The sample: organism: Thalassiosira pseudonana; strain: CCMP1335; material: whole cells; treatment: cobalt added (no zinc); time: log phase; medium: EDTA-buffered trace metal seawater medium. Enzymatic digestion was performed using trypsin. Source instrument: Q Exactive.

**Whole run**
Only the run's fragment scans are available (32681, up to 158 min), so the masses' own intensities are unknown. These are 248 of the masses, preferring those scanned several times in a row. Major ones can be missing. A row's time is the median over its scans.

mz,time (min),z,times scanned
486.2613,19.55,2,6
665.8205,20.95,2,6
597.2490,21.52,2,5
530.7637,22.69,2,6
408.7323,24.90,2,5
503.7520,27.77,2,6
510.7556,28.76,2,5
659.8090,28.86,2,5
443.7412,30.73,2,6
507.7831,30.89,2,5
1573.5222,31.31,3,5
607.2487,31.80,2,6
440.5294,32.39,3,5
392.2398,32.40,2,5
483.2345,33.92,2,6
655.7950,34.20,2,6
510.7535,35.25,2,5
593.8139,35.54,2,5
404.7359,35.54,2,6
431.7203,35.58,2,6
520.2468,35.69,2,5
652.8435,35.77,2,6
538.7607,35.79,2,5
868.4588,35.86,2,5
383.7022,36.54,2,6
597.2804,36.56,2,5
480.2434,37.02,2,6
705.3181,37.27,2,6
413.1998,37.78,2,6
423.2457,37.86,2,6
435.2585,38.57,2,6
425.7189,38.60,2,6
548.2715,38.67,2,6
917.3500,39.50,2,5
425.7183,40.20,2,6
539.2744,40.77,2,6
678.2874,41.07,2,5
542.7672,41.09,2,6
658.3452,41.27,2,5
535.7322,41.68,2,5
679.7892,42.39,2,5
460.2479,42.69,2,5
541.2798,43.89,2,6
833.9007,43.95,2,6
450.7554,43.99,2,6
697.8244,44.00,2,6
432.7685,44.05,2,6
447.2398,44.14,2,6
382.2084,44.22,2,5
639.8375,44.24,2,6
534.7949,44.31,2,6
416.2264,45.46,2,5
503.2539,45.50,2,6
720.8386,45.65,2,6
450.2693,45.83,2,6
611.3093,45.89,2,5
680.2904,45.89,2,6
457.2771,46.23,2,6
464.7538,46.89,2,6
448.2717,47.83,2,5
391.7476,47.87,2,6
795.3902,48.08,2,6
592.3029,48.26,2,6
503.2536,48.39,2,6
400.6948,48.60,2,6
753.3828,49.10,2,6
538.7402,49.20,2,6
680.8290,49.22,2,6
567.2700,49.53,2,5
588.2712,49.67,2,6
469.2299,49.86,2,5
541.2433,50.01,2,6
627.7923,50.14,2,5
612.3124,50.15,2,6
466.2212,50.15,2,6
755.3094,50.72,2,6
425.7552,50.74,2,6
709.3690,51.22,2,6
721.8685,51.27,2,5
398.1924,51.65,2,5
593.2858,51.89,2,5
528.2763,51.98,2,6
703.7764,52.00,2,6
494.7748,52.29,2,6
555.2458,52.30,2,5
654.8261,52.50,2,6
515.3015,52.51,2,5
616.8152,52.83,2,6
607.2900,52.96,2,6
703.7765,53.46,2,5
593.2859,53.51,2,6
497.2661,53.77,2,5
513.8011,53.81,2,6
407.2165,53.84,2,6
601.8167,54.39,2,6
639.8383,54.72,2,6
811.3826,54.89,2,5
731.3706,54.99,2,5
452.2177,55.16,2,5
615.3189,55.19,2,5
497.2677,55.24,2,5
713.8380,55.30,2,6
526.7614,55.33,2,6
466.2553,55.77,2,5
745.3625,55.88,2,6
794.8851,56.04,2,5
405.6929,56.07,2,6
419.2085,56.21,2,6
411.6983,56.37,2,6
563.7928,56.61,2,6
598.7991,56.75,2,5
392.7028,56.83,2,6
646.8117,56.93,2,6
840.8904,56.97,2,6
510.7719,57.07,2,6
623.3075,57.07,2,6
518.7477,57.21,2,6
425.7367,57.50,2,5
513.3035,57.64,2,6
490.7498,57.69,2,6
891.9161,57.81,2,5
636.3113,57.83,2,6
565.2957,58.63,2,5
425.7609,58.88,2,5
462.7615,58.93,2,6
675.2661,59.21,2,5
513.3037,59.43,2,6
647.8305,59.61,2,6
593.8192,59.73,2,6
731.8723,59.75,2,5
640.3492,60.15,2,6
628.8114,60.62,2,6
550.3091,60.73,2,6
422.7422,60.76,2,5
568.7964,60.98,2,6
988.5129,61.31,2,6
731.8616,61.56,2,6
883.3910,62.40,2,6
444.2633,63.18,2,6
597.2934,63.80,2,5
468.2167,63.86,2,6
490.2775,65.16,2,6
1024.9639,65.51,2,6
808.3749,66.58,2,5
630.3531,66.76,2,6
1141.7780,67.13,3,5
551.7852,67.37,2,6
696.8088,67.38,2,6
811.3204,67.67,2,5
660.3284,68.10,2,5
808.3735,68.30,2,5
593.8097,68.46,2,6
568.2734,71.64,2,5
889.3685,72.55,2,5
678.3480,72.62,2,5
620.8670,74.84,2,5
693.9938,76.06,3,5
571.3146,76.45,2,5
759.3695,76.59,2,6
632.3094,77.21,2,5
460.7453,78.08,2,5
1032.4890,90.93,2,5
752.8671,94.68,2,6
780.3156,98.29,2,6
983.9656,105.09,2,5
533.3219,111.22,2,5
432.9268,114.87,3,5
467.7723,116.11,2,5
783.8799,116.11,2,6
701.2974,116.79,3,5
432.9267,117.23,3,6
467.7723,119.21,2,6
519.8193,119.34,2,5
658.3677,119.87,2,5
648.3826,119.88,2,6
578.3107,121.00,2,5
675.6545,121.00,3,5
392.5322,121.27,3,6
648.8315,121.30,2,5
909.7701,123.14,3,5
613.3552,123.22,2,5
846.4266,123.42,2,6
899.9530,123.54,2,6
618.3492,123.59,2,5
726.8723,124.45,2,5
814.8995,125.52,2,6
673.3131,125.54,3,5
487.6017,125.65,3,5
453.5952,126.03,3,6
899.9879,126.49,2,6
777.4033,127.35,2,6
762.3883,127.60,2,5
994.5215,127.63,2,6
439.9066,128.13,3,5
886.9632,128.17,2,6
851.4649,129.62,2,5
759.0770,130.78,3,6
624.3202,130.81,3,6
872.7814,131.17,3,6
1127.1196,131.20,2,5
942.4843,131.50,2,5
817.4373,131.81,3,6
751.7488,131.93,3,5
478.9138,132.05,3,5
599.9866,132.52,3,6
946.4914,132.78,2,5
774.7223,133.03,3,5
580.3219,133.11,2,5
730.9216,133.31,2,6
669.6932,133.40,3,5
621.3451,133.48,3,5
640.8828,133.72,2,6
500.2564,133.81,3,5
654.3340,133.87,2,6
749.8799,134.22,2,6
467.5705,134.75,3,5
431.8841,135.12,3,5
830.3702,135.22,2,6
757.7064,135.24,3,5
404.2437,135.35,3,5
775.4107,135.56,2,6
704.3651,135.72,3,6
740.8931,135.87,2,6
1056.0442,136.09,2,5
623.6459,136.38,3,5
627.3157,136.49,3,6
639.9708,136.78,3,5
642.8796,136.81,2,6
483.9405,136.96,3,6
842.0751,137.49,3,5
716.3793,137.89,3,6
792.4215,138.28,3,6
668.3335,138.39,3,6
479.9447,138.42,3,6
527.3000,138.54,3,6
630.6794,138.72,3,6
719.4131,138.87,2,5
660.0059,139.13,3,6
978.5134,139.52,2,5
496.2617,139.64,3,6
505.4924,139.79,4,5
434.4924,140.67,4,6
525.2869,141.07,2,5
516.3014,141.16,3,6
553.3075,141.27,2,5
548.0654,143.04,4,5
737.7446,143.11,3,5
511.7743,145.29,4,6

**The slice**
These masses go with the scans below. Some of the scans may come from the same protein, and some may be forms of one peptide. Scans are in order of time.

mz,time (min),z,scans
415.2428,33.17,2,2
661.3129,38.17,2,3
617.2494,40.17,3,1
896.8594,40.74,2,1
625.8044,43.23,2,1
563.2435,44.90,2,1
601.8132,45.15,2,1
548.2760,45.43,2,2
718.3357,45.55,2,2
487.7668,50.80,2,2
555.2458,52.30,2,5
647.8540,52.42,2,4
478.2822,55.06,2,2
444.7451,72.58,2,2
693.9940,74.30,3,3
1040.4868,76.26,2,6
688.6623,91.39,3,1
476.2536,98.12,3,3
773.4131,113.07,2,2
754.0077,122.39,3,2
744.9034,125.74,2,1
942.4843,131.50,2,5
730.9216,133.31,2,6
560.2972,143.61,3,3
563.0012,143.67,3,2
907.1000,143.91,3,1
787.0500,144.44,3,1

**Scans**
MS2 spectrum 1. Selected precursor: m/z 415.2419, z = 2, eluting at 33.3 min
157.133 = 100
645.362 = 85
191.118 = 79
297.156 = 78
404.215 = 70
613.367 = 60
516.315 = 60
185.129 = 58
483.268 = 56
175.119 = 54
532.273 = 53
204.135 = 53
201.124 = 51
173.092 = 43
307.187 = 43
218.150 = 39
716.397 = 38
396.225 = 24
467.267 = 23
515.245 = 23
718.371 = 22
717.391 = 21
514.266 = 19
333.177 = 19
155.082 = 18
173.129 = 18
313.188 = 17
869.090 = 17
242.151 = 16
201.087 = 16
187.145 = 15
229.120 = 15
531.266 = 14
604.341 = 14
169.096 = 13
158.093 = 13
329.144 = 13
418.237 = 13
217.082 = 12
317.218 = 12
Call: LALQAEGK
How sure: 0.99
From: Uncharacterized protein (THAPSDRAFT_1833, B8BS26, Thalassiosira pseudonana)
Explained peaks:
- a2, 157.133
- b2, 185.129
- y2, 204.135
- int ALQ, 313.188
- int QAE, 329.144
- y3, 333.177
- y4, 404.215
- y5-H2O, 514.266
- y5-NH3, 515.245
- y5, 532.273
- y6, 645.362
- y7, 716.397

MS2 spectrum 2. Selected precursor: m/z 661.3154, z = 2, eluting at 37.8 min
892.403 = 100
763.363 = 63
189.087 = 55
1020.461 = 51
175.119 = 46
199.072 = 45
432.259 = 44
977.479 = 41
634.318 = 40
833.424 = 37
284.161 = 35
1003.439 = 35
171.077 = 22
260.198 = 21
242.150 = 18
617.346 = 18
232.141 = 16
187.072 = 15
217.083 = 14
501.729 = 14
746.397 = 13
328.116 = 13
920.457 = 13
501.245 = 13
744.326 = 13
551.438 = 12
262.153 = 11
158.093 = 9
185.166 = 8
Call: STIQEESDGSLR
How sure: 0.99
From: Phytase-like domain-containing protein (THAPSDRAFT_24418, B8C9Y4, Thalassiosira pseudonana)
Explained peaks:
- y1-NH3, 158.093
- b2-H2O, 171.077
- y1, 175.119
- b2, 189.087
- int ES-H2O, 199.072
- int ES, 217.083
- int IQ, 242.150
- b3-H2O, 284.161
- y4, 432.259
- y9-H2O^2+, 501.729
- y6, 634.318
- y7, 763.363
- y8, 892.403
- y9-NH3, 1003.439
- y9, 1020.461

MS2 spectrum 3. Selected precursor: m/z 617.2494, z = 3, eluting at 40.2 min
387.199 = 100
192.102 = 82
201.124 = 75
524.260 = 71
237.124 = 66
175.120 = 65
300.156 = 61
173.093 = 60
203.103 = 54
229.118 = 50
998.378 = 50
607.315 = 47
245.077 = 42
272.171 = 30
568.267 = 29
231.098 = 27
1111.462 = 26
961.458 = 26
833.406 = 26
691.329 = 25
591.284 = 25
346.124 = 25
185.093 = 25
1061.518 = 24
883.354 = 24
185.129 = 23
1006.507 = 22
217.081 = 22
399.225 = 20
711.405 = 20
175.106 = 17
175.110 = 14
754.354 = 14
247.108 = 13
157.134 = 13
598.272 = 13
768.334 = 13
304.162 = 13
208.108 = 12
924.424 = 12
Call: YTTEDELDDEDHPDR
How sure: 0.99
From: Uncharacterized protein (THAPSDRAFT_21043, B8BS77, Thalassiosira pseudonana)
Explained peaks:
- y1, 175.120
- a2, 237.124
- b2-H2O, 247.108
- int TED, 346.124
- y3, 387.199
- y4, 524.260
- y6, 768.334
- y7, 883.354
- y8, 998.378
- y9, 1111.462

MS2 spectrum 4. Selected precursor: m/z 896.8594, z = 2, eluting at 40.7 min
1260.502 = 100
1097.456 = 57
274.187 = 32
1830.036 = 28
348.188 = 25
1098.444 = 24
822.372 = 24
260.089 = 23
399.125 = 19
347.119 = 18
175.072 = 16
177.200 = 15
Call: SSGDSVYC(cam)DC(cam)NSLNSK
How sure: 0.90
From: EGF-like domain-containing protein (THAPS_11019, B5YM62, Thalassiosira pseudonana)
Explained peaks:
- b2, 175.072
- int SGD, 260.089
- b4, 347.119
- y3, 348.188
- y7, 822.372
- y9, 1097.456
- y10, 1260.502

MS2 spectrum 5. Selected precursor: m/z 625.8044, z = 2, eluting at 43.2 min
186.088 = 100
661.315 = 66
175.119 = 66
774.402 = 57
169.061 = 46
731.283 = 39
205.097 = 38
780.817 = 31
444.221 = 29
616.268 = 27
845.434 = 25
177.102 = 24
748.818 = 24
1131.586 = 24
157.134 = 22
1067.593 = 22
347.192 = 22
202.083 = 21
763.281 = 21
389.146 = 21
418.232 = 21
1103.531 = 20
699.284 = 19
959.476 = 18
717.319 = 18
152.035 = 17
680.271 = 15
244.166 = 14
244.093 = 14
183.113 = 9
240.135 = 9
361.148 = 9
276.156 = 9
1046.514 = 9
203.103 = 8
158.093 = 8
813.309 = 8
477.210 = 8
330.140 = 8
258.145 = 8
Call: FGSNAINEAAEK
How sure: 0.99
From: NADP-dependent oxidoreductase domain-containing protein (THAPSDRAFT_21939, B8BYV1, Thalassiosira pseudonana)
Explained peaks:
- a2, 177.102
- b2, 205.097
- y2-H2O, 258.145
- y2, 276.156
- int GSNA, 330.140
- y3, 347.192
- b4-NH3, 389.146
- y4, 418.232
- b5, 477.210
- y6, 661.315
- y7, 774.402
- y8, 845.434
- y9, 959.476
- y10, 1046.514
- y11, 1103.531

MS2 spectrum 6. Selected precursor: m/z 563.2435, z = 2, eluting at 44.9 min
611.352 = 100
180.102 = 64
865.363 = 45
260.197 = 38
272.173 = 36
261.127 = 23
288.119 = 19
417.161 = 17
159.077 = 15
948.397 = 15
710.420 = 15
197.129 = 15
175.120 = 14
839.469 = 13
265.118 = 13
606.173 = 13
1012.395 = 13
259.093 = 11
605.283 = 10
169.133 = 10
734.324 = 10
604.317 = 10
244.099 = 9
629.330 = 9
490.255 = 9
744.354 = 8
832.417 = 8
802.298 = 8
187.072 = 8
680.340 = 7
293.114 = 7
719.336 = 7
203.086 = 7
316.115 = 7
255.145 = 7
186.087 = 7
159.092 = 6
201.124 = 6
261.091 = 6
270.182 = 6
Call: IM(ox)MEDDDIK
How sure: 0.99
From: Glyceraldehyde-3-phosphate dehydrogenase (GAPD1, B8BQU2, Thalassiosira pseudonana)
Explained peaks:
- b2-CH4SO, 197.129
- y2, 260.197
- b2, 261.127
- y4, 490.255
- y5, 605.283
- y6, 734.324
- b7-CH4SO, 802.298
- y7, 865.363
- y8-CH4SO, 948.397
- y8, 1012.395

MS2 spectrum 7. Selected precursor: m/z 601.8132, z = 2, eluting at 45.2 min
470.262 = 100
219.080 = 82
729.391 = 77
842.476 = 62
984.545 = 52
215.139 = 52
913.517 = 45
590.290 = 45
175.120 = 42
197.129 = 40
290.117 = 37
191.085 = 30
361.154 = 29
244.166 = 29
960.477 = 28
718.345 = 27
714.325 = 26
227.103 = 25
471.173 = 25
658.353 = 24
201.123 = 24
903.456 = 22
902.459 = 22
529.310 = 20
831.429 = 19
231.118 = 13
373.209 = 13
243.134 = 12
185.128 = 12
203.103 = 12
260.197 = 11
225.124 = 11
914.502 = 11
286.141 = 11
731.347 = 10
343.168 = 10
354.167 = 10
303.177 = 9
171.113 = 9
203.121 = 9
Call: M(ox)AAAIAESVAPR
How sure: 0.99
From: Chalcone isomerase domain-containing protein (THAPSDRAFT_1254, B8BQE2, Thalassiosira pseudonana)
Explained peaks:
- int VA, 171.113
- y1, 175.120
- int AI, 185.128
- a2, 191.085
- b2, 219.080
- b3, 290.117
- b4, 361.154
- y5, 529.310
- y6, 658.353
- y7, 729.391
- y8, 842.476
- y9, 913.517
- y10, 984.545

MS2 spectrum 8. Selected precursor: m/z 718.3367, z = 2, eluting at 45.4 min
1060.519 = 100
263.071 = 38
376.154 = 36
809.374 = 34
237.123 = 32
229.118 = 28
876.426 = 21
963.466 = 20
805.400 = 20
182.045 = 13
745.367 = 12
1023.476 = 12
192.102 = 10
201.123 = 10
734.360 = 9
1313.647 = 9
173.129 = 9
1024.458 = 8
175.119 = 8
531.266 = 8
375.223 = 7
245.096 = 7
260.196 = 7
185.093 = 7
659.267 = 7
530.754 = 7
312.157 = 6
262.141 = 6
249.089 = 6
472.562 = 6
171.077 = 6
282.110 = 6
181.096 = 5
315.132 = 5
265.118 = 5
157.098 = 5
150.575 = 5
Call: IDM(ox)PSAASEEELK
How sure: 0.99
From: Arf-type small G protein (THAPSDRAFT_39497, B8BUA4, Thalassiosira pseudonana)
Explained peaks:
- int PS-CO, 157.098
- int PS, 185.093
- a2, 201.123
- b2, 229.118
- int M(ox)P, 245.096
- y2, 260.196
- int DM(ox), 263.071
- b3-CH4SO, 312.157
- b3, 376.154
- y10^2+, 530.754
- y6, 734.360
- y7, 805.400
- y8, 876.426
- y9, 963.466
- y10, 1060.519

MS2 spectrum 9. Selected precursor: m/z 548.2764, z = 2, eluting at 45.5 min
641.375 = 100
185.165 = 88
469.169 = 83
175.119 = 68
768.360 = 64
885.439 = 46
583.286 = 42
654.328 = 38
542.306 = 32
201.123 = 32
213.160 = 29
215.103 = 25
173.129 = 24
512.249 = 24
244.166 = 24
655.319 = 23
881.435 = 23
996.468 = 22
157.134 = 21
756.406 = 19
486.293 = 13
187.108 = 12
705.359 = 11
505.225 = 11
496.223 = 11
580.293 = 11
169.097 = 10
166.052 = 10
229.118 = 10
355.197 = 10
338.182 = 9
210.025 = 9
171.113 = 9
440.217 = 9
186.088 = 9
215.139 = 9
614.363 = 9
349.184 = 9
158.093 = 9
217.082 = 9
Call: unidentified

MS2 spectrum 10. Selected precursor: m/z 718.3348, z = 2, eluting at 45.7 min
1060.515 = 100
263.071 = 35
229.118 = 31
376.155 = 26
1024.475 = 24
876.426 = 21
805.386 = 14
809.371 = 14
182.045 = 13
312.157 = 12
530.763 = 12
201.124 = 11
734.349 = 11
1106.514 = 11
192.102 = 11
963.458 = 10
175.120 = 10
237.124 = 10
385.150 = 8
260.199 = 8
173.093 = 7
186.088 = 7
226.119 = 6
The same precursor as scan 8 and at about the same time. Recurring here: that scan's b3, y2, y6, y7, y8, y9, y10 and y10^2+.
Call: IDM(ox)PSAASEEELK
How sure: 0.99
From: Arf-type small G protein (THAPSDRAFT_39497, B8BUA4, Thalassiosira pseudonana)
Explained peaks:
- a2, 201.124
- b2, 229.118
- y2, 260.199
- int DM(ox), 263.071
- b3-CH4SO, 312.157
- b3, 376.155
- y10^2+, 530.763
- y6, 734.349
- y7, 805.386
- y8, 876.426
- y9, 963.458
- y10, 1060.515

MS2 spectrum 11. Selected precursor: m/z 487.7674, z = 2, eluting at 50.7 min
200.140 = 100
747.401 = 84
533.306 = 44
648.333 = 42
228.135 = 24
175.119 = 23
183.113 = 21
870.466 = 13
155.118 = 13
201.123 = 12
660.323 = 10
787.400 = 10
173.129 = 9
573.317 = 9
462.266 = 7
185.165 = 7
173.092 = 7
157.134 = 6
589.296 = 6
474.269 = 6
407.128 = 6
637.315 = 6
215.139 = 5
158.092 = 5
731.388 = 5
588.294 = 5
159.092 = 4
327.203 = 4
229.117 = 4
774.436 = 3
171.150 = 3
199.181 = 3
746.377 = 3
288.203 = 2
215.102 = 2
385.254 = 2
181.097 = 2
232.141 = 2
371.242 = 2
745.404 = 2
Call: NIVDASSLR
How sure: 0.99
From: 40S ribosomal protein S26 (RS26, B8C5Y3, Thalassiosira pseudonana)
Explained peaks:
- y1-NH3, 158.092
- int SL-CO, 173.129
- y1, 175.119
- int SL-H2O, 183.113
- a2, 200.140
- int SL, 201.123
- int VD, 215.102
- b2, 228.135
- y2, 288.203
- b3, 327.203
- y4, 462.266
- y5, 533.306
- y6, 648.333
- y7, 747.401

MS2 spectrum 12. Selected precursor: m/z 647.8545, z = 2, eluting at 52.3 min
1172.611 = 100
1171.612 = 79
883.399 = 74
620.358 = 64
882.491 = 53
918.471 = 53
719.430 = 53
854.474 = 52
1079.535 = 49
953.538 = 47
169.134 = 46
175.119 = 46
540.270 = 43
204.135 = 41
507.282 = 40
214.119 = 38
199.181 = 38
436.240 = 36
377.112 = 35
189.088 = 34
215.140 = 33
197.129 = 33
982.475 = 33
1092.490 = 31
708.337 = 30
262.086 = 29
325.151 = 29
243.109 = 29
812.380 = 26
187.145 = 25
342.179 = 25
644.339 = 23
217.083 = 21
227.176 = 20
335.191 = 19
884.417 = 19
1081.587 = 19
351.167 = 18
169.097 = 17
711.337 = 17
Call: VNQAYVIATSTK
How sure: 0.99
From: 60S ribosomal protein L6 (RL6, B8CBR7, Thalassiosira pseudonana)
Explained peaks:
- b2, 214.119
- b3-NH3, 325.151
- y3, 335.191
- b3, 342.179
- y4, 436.240
- y5, 507.282
- y6, 620.358
- y7, 719.430
- y8, 882.491
- y9, 953.538
- y10, 1081.587

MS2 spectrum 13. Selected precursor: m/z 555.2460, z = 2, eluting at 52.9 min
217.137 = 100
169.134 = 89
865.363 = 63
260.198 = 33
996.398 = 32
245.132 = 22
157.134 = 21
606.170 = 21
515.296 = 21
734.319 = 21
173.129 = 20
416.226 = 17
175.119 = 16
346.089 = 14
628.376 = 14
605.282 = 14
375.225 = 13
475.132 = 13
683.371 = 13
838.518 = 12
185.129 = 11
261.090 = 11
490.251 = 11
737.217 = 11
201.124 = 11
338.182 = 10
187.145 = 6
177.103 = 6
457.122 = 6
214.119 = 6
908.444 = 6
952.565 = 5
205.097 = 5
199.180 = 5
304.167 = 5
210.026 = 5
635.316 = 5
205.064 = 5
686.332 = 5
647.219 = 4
Compared with scan 6, the neutral mass is about 16.00 Da lighter. The peaks in common include that scan's y2, y4, y5, y6 and y7. Moved by the same mass: scan 6's b2 to 245.132, y8 to 996.398.
Call: IMMEDDDIK
How sure: 0.99
From: Glyceraldehyde-3-phosphate dehydrogenase (GAPD1, B8BQU2, Thalassiosira pseudonana)
Explained peaks:
- a2, 217.137
- b2, 245.132
- y2, 260.198
- int ME, 261.090
- int DDD, 346.089
- y3, 375.225
- int EDDD, 475.132
- y4, 490.251
- y5, 605.282
- y6, 734.319
- y7, 865.363
- y8, 996.398

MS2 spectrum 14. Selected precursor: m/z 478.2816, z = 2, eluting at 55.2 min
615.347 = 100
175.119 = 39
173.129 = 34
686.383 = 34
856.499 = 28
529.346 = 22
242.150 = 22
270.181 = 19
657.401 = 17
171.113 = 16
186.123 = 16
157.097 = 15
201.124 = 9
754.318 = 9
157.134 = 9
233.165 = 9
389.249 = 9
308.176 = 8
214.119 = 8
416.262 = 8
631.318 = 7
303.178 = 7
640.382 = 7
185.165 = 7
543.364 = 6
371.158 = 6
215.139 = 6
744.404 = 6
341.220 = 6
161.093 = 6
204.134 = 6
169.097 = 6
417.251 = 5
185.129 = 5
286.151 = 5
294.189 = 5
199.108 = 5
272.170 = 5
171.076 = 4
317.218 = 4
Call: VGLAPETIR
How sure: 0.50
Close rivals: VGLAPETLR, probability 0.50
From: Riboflavin synthase (THAPSDRAFT_32510, B8BU74, Thalassiosira pseudonana)
Explained peaks (best match):
- b2, 157.097
- int LA-CO, 157.134
- int AP, 169.097
- int GL, 171.113
- y1, 175.119
- int LA, 185.129
- int TI, 215.139
- int GLA, 242.150
- b3, 270.181
- y5^2+, 308.176
- b4, 341.220
- y3, 389.249
- y5, 615.347
- y6, 686.383
- y8, 856.499

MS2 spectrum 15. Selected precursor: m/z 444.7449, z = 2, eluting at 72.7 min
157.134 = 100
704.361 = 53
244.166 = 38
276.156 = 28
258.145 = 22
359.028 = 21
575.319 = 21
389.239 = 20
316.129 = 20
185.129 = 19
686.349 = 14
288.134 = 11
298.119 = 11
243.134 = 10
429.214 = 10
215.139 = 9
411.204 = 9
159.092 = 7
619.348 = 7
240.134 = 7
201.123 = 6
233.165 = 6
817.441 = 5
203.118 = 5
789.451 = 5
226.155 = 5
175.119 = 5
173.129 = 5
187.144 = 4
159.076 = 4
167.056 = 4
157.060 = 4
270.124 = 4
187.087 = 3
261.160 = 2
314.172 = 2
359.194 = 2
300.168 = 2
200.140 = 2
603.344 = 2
Call: unidentified

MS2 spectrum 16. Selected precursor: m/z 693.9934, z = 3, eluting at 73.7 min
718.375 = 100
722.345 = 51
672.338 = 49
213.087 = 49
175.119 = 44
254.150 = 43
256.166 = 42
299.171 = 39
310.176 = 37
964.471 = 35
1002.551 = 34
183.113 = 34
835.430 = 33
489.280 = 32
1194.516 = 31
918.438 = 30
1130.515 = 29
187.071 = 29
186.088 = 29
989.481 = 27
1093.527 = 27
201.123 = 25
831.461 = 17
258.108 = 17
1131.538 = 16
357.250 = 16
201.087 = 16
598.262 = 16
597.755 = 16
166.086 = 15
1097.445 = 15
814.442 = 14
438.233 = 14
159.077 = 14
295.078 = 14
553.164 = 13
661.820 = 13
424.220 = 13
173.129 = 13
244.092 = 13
Call: LSAINAGSATPDYM(ox)AYQYK
How sure: 0.90
From: Glyceraldehyde-3-phosphate dehydrogenase (GAPD1, B8BQU2, Thalassiosira pseudonana)
Explained peaks:
- a2, 173.129
- b2-H2O, 183.113
- b2, 201.123
- b3-H2O, 254.150
- int AIN, 299.171
- y2, 310.176
- y3, 438.233
- y9^2+, 597.755
- y9^2+ isotope, 598.262
- y5, 672.338
- y7-CH4SO, 918.438
- y8, 1097.445
- y9-CH4SO, 1130.515
- y9, 1194.516

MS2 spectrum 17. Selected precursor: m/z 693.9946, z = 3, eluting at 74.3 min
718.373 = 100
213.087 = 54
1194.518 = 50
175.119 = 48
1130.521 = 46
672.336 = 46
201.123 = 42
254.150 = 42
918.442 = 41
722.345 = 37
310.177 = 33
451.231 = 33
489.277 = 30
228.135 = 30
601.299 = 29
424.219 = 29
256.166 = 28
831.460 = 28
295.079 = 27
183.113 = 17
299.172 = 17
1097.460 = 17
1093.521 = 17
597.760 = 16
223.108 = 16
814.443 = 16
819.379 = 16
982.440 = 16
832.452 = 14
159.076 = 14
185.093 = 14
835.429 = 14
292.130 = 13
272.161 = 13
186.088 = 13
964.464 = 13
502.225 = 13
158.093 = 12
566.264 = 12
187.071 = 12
The same precursor as scan 16. Recurring here: scan 16's b2, y2, y5, y8, y9 and y9^2+.
Call: LSAINAGSATPDYM(ox)AYQYK
How sure: 0.99
From: Glyceraldehyde-3-phosphate dehydrogenase (GAPD1, B8BQU2, Thalassiosira pseudonana)
Explained peaks:
- b2-H2O, 183.113
- b2, 201.123
- b3-H2O, 254.150
- b3, 272.161
- int AIN, 299.172
- y2, 310.177
- y9^2+, 597.760
- y4, 601.299
- y5, 672.336
- y6, 819.379
- y7-CH4SO, 918.442
- y7, 982.440
- y8, 1097.460
- y9-CH4SO, 1130.521
- y9, 1194.518

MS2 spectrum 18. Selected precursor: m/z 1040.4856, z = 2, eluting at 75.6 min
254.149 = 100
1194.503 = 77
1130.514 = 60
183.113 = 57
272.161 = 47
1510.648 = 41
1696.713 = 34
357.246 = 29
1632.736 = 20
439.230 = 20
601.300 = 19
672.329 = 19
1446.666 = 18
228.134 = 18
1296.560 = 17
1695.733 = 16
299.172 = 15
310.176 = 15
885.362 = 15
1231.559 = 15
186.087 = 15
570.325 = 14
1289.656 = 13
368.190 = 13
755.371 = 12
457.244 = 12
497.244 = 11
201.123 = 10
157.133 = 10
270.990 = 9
The same neutral mass as scan 16, at another charge, but 2 min later. Recurring here: scan 16's b2, y2 and y5.
Call: LSAINAGSATPDYM(ox)AYQYK
How sure: 0.90
From: Glyceraldehyde-3-phosphate dehydrogenase (GAPD1, B8BQU2, Thalassiosira pseudonana)
Explained peaks:
- b2-H2O, 183.113
- int NA, 186.087
- b2, 201.123
- int IN, 228.134
- b3-H2O, 254.149
- b3, 272.161
- int AIN, 299.172
- y2, 310.176
- b6, 570.325
- y4, 601.300
- y5, 672.329
- y6-CH4SO, 755.371
- y9-CH4SO, 1130.514
- y10-CH4SO, 1231.559
- y13, 1510.648
- y15, 1695.733

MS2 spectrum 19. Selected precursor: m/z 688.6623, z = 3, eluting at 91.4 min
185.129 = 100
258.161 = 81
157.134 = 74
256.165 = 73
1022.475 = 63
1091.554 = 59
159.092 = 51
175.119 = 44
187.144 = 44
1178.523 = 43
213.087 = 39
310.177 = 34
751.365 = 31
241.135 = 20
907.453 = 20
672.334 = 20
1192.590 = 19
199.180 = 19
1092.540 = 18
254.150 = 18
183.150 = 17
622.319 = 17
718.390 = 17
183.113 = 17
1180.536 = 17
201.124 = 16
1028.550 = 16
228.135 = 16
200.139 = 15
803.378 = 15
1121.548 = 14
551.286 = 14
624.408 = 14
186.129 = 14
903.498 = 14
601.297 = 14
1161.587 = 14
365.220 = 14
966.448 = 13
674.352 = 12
Relative to scan 18, this peptide measures about 15.99 Da lighter. The peaks in common include that scan's b2, y2, y4 and y5.
Call: LSAINAGSATPDYMAYQYK
How sure: 0.90
From: Glyceraldehyde-3-phosphate dehydrogenase (GAPD1, B8BQU2, Thalassiosira pseudonana)
Explained peaks:
- b2-H2O, 183.113
- b2, 201.124
- b3-H2O, 254.150
- y2, 310.177
- y4, 601.297
- y5, 672.334
- y6, 803.378
- y7, 966.448
- y9, 1178.523

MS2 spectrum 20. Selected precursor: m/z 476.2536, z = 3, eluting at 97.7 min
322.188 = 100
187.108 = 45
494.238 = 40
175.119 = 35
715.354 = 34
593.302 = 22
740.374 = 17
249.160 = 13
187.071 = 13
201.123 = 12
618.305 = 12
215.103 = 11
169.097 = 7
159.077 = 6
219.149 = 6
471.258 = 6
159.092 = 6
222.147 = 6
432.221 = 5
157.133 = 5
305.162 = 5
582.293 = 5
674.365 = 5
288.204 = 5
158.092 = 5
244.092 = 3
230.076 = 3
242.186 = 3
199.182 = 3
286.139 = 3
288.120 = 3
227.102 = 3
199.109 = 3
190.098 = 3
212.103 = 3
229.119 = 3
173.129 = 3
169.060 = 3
Call: no confident match

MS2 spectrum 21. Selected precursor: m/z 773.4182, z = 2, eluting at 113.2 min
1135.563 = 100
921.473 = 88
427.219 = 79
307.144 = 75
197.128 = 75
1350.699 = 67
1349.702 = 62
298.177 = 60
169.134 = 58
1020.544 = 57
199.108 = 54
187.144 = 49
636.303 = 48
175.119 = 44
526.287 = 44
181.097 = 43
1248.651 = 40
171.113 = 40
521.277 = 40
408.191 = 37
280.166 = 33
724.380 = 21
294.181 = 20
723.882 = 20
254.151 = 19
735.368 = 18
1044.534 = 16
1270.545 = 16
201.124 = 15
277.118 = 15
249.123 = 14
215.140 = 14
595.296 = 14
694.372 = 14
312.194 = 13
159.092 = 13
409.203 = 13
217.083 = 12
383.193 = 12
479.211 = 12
Call: VPTIDVSVVDLTC(cam)K
How sure: 0.99
From: Glyceraldehyde-3-phosphate dehydrogenase (GAPD1, B8BQU2, Thalassiosira pseudonana)
Explained peaks:
- a2, 169.134
- int PT-CO, 171.113
- int PT-H2O, 181.097
- int TI-CO, 187.144
- b2, 197.128
- int PT, 199.108
- int TI, 215.140
- b3-H2O, 280.166
- int PTI-H2O, 294.181
- b3, 298.177
- y2, 307.144
- int PTI, 312.194
- y3, 408.191
- int PTID, 427.219
- y4, 521.277
- b5, 526.287
- y5, 636.303
- b7-H2O, 694.372
- y13^2+, 723.882
- y13^2+ isotope, 724.380
- y6, 735.368
- y8, 921.473
- y9, 1020.544
- y10, 1135.563
- y11, 1248.651
- y12, 1349.702
- y12 isotope, 1350.699

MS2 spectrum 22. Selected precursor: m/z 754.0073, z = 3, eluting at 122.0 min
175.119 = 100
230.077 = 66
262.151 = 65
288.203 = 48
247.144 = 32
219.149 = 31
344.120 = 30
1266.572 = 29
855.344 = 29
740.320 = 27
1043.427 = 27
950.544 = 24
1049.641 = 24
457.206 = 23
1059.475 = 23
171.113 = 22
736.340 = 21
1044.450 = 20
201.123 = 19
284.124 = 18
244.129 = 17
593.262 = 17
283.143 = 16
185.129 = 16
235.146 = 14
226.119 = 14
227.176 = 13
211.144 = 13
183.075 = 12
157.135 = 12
Call: GILGYC(cam)DEPLVSTDFESDSR
How sure: 0.90
From: Glyceraldehyde-3-phosphate dehydrogenase (GAPD1, B8BQU2, Thalassiosira pseudonana)
Explained peaks:
- b2, 171.113
- y1, 175.119
- y2, 262.151
- y6, 740.320
- y7, 855.344
- y9, 1043.427

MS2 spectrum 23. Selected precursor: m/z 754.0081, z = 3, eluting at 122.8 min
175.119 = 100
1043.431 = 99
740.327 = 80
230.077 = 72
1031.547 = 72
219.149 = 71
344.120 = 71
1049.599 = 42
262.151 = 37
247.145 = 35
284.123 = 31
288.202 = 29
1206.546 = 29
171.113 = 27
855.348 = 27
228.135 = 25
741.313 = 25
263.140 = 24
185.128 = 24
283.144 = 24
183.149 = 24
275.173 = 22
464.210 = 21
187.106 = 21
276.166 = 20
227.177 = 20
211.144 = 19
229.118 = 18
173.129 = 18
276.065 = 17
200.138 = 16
Same precursor as scan 22. The peaks in common include scan 22's b2, y1, y2, y6, y7 and y9.
Call: GILGYC(cam)DEPLVSTDFESDSR
How sure: 0.90
From: Glyceraldehyde-3-phosphate dehydrogenase (GAPD1, B8BQU2, Thalassiosira pseudonana)
Explained peaks:
- b2, 171.113
- y1, 175.119
- y2, 262.151
- y4, 464.210
- y6, 740.327
- y7, 855.348
- y9, 1043.431

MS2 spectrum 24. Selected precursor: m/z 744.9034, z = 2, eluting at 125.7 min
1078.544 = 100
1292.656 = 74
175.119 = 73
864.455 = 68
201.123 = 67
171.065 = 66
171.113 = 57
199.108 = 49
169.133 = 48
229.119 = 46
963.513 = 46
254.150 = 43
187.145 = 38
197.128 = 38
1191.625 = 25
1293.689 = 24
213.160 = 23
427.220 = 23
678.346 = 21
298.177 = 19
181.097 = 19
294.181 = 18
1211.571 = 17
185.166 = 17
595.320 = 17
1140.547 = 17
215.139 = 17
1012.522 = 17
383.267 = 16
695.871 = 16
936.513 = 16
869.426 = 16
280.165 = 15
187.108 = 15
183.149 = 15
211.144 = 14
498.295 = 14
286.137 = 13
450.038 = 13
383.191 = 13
Relative to scan 21, the neutral mass is about 57.03 Da lighter. Shared peaks include scan 21's b2 and b3. Moved by the same mass: that scan's y6 to 678.346, y8 to 864.455, y9 to 963.513, y10 to 1078.544, y11 to 1191.625.
Call: VPTIDVSVVDLTCK
How sure: 0.90
From: Glyceraldehyde-3-phosphate dehydrogenase (GAPD1, B8BQU2, Thalassiosira pseudonana)
Explained peaks:
- a2, 169.133
- b2, 197.128
- b3-H2O, 280.165
- b3, 298.177
- int PTID, 427.220
- y6, 678.346
- y8, 864.455
- y9, 963.513
- y10, 1078.544
- y11, 1191.625
- y12, 1292.656

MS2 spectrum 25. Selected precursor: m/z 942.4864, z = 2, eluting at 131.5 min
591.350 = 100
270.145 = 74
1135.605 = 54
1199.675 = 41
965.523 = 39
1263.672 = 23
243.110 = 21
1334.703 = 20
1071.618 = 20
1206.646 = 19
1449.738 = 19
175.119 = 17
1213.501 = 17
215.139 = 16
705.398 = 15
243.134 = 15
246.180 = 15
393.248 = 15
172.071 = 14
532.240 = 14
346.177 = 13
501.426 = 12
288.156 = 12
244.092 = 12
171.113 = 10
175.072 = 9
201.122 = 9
Call: SSIFDAGAGIM(ox)LNPTFVK
How sure: 0.99
From: Glyceraldehyde-3-phosphate dehydrogenase (GAPD1, B8BQU2, Thalassiosira pseudonana)
Explained peaks:
- int GI, 171.113
- b2, 175.072
- int SI, 201.122
- int DAG, 244.092
- y2, 246.180
- b3-H2O, 270.145
- b3, 288.156
- int PTF, 346.177
- y3, 393.248
- b5-H2O, 532.240
- y5, 591.350
- y6, 705.398
- y8, 965.523
- y10-CH4SO, 1071.618
- y10, 1135.605
- y12-CH4SO, 1199.675
- y11, 1206.646
- y12, 1263.672
- y13, 1334.703
- y14, 1449.738

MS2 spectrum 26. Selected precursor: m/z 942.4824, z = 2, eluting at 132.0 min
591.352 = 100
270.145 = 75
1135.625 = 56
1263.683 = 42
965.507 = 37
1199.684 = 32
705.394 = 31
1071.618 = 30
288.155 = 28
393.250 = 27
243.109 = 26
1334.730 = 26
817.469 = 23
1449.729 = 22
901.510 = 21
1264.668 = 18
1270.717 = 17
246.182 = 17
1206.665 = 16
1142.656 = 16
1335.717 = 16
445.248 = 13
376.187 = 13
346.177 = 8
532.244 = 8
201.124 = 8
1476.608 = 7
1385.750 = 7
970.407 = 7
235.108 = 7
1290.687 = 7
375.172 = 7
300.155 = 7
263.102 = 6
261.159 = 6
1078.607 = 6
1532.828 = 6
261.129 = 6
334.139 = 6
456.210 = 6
Same precursor as scan 25. The peaks in common include scan 25's y5, y6, y8, y10, y11, y12, y13 and y14.
Call: SSIFDAGAGIM(ox)LNPTFVK
How sure: 0.99
From: Glyceraldehyde-3-phosphate dehydrogenase (GAPD1, B8BQU2, Thalassiosira pseudonana)
Explained peaks:
- int SI, 201.124
- int FD-CO, 235.108
- y2, 246.182
- int IM(ox), 261.129
- int IF, 261.159
- int FD, 263.102
- b3-H2O, 270.145
- b3, 288.155
- int FDA, 334.139
- int PTF, 346.177
- int M(ox)LN, 375.172
- int IFD, 376.187
- y3, 393.250
- int PTFV, 445.248
- b5-H2O, 532.244
- y5, 591.352
- y6, 705.394
- y8, 965.507
- y10-CH4SO, 1071.618
- y9, 1078.607
- y10, 1135.625
- y11-CH4SO, 1142.656
- y12-CH4SO, 1199.684
- y11, 1206.665
- y12, 1263.683
- y13-CH4SO, 1270.717
- y13, 1334.730
- y14-CH4SO, 1385.750
- y14, 1449.729

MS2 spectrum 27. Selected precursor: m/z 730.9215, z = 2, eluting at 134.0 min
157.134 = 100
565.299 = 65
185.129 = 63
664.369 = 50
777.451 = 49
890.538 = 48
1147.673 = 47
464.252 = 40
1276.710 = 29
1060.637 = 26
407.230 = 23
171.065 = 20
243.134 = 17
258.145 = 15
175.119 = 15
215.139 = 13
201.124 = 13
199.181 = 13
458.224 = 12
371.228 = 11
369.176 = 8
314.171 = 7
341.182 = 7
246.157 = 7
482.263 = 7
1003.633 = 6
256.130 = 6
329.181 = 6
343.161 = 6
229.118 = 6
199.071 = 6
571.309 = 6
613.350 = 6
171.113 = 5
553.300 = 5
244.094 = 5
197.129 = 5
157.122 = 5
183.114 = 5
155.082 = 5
Call: ALESGLLLVTGPYK
How sure: 0.99
From: 60S ribosomal protein L6 (RL6, B8CBR7, Thalassiosira pseudonana)
Explained peaks:
- int GP, 155.082
- a2, 157.134
- int GL, 171.113
- int VT-H2O, 183.114
- b2, 185.129
- int VT, 201.124
- int LE-CO, 215.139
- int LE, 243.134
- int TGP, 256.130
- int SGL, 258.145
- b3, 314.171
- int SGLL, 371.228
- y3, 407.230
- b5, 458.224
- y4, 464.252
- b6-H2O, 553.300
- y5, 565.299
- b6, 571.309
- y6, 664.369
- y7, 777.451
- y8, 890.538
- y10, 1060.637
- y11, 1147.673
- y12, 1276.710

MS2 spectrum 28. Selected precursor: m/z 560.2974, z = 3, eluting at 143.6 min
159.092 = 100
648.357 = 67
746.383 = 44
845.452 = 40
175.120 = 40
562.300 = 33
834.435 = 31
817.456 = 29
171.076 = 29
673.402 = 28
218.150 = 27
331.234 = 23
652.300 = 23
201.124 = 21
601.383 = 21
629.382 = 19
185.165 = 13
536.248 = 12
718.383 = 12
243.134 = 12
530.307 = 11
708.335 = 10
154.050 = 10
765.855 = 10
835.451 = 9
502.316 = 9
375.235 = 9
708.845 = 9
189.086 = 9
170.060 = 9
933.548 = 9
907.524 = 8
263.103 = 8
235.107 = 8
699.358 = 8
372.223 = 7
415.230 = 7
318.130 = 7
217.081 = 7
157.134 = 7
Call: TDYRPLVWSTELAK
How sure: 0.99
From: SCP domain-containing protein (THAPSDRAFT_20786, B8BQN4, Thalassiosira pseudonana)
Explained peaks:
- imm W, 159.092
- a2, 189.086
- y2-NH3, 201.124
- b2, 217.081
- y2, 218.150
- int EL, 243.134
- int STE, 318.130
- y3, 331.234
- int YRPL, 530.307
- b4, 536.248
- y6, 648.357
- a6, 718.383
- b6, 746.383
- a7, 817.456
- y7, 834.435
- b7, 845.452

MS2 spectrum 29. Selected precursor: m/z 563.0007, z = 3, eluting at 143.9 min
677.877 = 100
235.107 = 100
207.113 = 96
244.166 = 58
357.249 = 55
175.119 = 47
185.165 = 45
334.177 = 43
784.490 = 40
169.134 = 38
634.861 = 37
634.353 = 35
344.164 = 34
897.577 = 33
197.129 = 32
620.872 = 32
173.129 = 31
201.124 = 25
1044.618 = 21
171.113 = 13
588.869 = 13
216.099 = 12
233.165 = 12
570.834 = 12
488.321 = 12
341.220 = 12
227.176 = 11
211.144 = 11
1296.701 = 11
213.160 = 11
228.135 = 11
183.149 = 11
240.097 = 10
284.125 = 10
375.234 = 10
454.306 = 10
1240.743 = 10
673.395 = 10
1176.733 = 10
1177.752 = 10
Call: YAVIPVM(ox)LGIEKPIK
How sure: 0.99
From: Cytochrome b5 heme-binding domain-containing protein (THAPSDRAFT_4774, B8C093, Thalassiosira pseudonana)
Explained peaks:
- a2, 207.113
- b2, 235.107
- b3, 334.177
- int PVM(ox), 344.164
- y3, 357.249
- y11-CH4SO^2+, 588.869
- y11^2+, 620.872
- y7, 784.490
- y8, 897.577
- y9, 1044.618
- y11-CH4SO, 1176.733
- y11, 1240.743

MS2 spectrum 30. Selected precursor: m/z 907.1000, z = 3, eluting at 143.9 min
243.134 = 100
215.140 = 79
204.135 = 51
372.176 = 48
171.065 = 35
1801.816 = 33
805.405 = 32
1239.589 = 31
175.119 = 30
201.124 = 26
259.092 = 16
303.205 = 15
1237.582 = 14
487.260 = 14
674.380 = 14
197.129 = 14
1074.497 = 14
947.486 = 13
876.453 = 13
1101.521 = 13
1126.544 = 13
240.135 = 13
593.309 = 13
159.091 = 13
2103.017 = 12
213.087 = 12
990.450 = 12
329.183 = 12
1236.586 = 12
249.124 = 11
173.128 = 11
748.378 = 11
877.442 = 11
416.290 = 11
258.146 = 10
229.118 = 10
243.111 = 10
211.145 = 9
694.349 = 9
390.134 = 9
Call: IEEFAAEKPYGFTSSDAAMEELVGK
How sure: 0.90
From: Uncharacterized protein (THAPSDRAFT_268304, B8BUW3, Thalassiosira pseudonana)
Explained peaks:
- y2, 204.135
- a2, 215.140
- int EK-H2O, 240.135
- b2, 243.134
- int FT, 249.124
- int EK, 258.146
- int EE, 259.092
- y3, 303.205
- int AEK, 329.183
- b3, 372.176
- int MEE, 390.134
- y4, 416.290
- y6, 674.380
- y7, 805.405
- y8, 876.453
- y9, 947.486
- y12, 1236.586
- y12 isotope, 1237.582
- y17, 1801.816

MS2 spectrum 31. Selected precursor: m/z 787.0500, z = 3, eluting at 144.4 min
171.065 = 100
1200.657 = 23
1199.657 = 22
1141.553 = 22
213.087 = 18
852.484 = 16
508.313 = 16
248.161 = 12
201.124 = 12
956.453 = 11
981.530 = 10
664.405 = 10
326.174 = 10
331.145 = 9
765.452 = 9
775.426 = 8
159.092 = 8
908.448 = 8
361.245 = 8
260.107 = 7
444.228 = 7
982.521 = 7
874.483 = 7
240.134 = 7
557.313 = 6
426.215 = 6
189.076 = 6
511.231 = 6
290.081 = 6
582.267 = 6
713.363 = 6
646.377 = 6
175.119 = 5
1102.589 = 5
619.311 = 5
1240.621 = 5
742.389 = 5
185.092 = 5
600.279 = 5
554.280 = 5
Call: EVGWGALGADYVC(cam)ESTGVFLTK
How sure: 0.99
From: Glyceraldehyde-3-phosphate dehydrogenase (GAPD1, B8BQU2, Thalassiosira pseudonana)
Explained peaks:
- imm W, 159.092
- a2, 201.124
- y2, 248.161
- y3, 361.245
- y4, 508.313
- b5-H2O, 511.231
- b6-H2O, 582.267
- b6, 600.279
- y6, 664.405
- b7, 713.363
- y7, 765.452
- y8, 852.484
- b10, 956.453
- y9, 981.530
- y10, 1141.553
- y11, 1240.621
Likely also present: VC(cam)AILGQGGTSIPDIVETVEAVK, 3+, precursor 786.09. Ions: b2 260.107, b3 331.145, b4 444.228, b5 557.313, y6 646.377, b7 742.389, y7 775.426, y11 1199.657

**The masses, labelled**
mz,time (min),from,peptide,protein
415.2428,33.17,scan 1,LALQAEGK,Uncharacterized protein (B8BS26)
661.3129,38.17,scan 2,STIQEESDGSLR,Phytase-like domain-containing protein (B8C9Y4)
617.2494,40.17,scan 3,YTTEDELDDEDHPDR,Uncharacterized protein (B8BS77)
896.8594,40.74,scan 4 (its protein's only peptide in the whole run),SSGDSVYC(cam)DC(cam)NSLNSK,EGF-like domain-containing protein (B5YM62) (rests on one peptide)
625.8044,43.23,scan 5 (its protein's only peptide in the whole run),FGSNAINEAAEK,NADP-dependent oxidoreductase domain-containing protein (B8BYV1) (rests on one peptide)
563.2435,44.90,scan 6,IM(ox)MEDDDIK,GAPD1
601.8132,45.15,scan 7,M(ox)AAAIAESVAPR,Chalcone isomerase domain-containing protein (B8BQE2)
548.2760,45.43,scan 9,not assigned,-
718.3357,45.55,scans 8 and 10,IDM(ox)PSAASEEELK,Arf-type small G protein (B8BUA4)
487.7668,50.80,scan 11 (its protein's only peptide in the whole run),NIVDASSLR,RS26 (rests on one peptide)
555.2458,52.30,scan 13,IMMEDDDIK,GAPD1
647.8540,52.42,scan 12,VNQAYVIATSTK,RL6
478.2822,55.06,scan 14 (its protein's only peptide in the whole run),VGLAPETIR (I or L uncertain),Riboflavin synthase (B8BU74) (rests on one peptide)
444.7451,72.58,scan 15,not assigned,-
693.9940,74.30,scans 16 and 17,LSAINAGSATPDYM(ox)AYQYK,GAPD1
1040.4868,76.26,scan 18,LSAINAGSATPDYM(ox)AYQYK,GAPD1
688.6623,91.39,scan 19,LSAINAGSATPDYMAYQYK,GAPD1
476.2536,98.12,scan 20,not assigned,-
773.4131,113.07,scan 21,VPTIDVSVVDLTC(cam)K,GAPD1
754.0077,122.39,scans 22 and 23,GILGYC(cam)DEPLVSTDFESDSR,GAPD1
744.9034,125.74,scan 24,VPTIDVSVVDLTCK,GAPD1
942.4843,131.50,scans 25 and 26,SSIFDAGAGIM(ox)LNPTFVK,GAPD1
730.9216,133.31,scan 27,ALESGLLLVTGPYK,RL6
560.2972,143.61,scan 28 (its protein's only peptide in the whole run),TDYRPLVWSTELAK,SCP domain-containing protein (B8BQN4) (rests on one peptide)
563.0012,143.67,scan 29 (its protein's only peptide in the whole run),YAVIPVM(ox)LGIEKPIK,Cytochrome b5 heme-binding domain-containing protein (B8C093) (rests on one peptide)
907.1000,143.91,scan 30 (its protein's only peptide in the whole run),IEEFAAEKPYGFTSSDAAMEELVGK,Uncharacterized protein (B8BUW3) (rests on one peptide)
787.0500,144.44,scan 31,EVGWGALGADYVC(cam)ESTGVFLTK,GAPD1

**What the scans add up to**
- Scans 6, 13, 16, 17, 18, 19, 21, 22, 23, 24, 25, 26 and 31: 6 peptides of Glyceraldehyde-3-phosphate dehydrogenase (GAPD1, B8BQU2, Thalassiosira pseudonana). These scans cover residues 55-82, 118-139, 270-283 and 307-344 of its 375 residues.
- Scans 12 and 27: 2 peptides of 60S ribosomal protein L6 (RL6, B8CBR7, Thalassiosira pseudonana). These scans cover residues 58-71 and 80-91 of its 178 residues.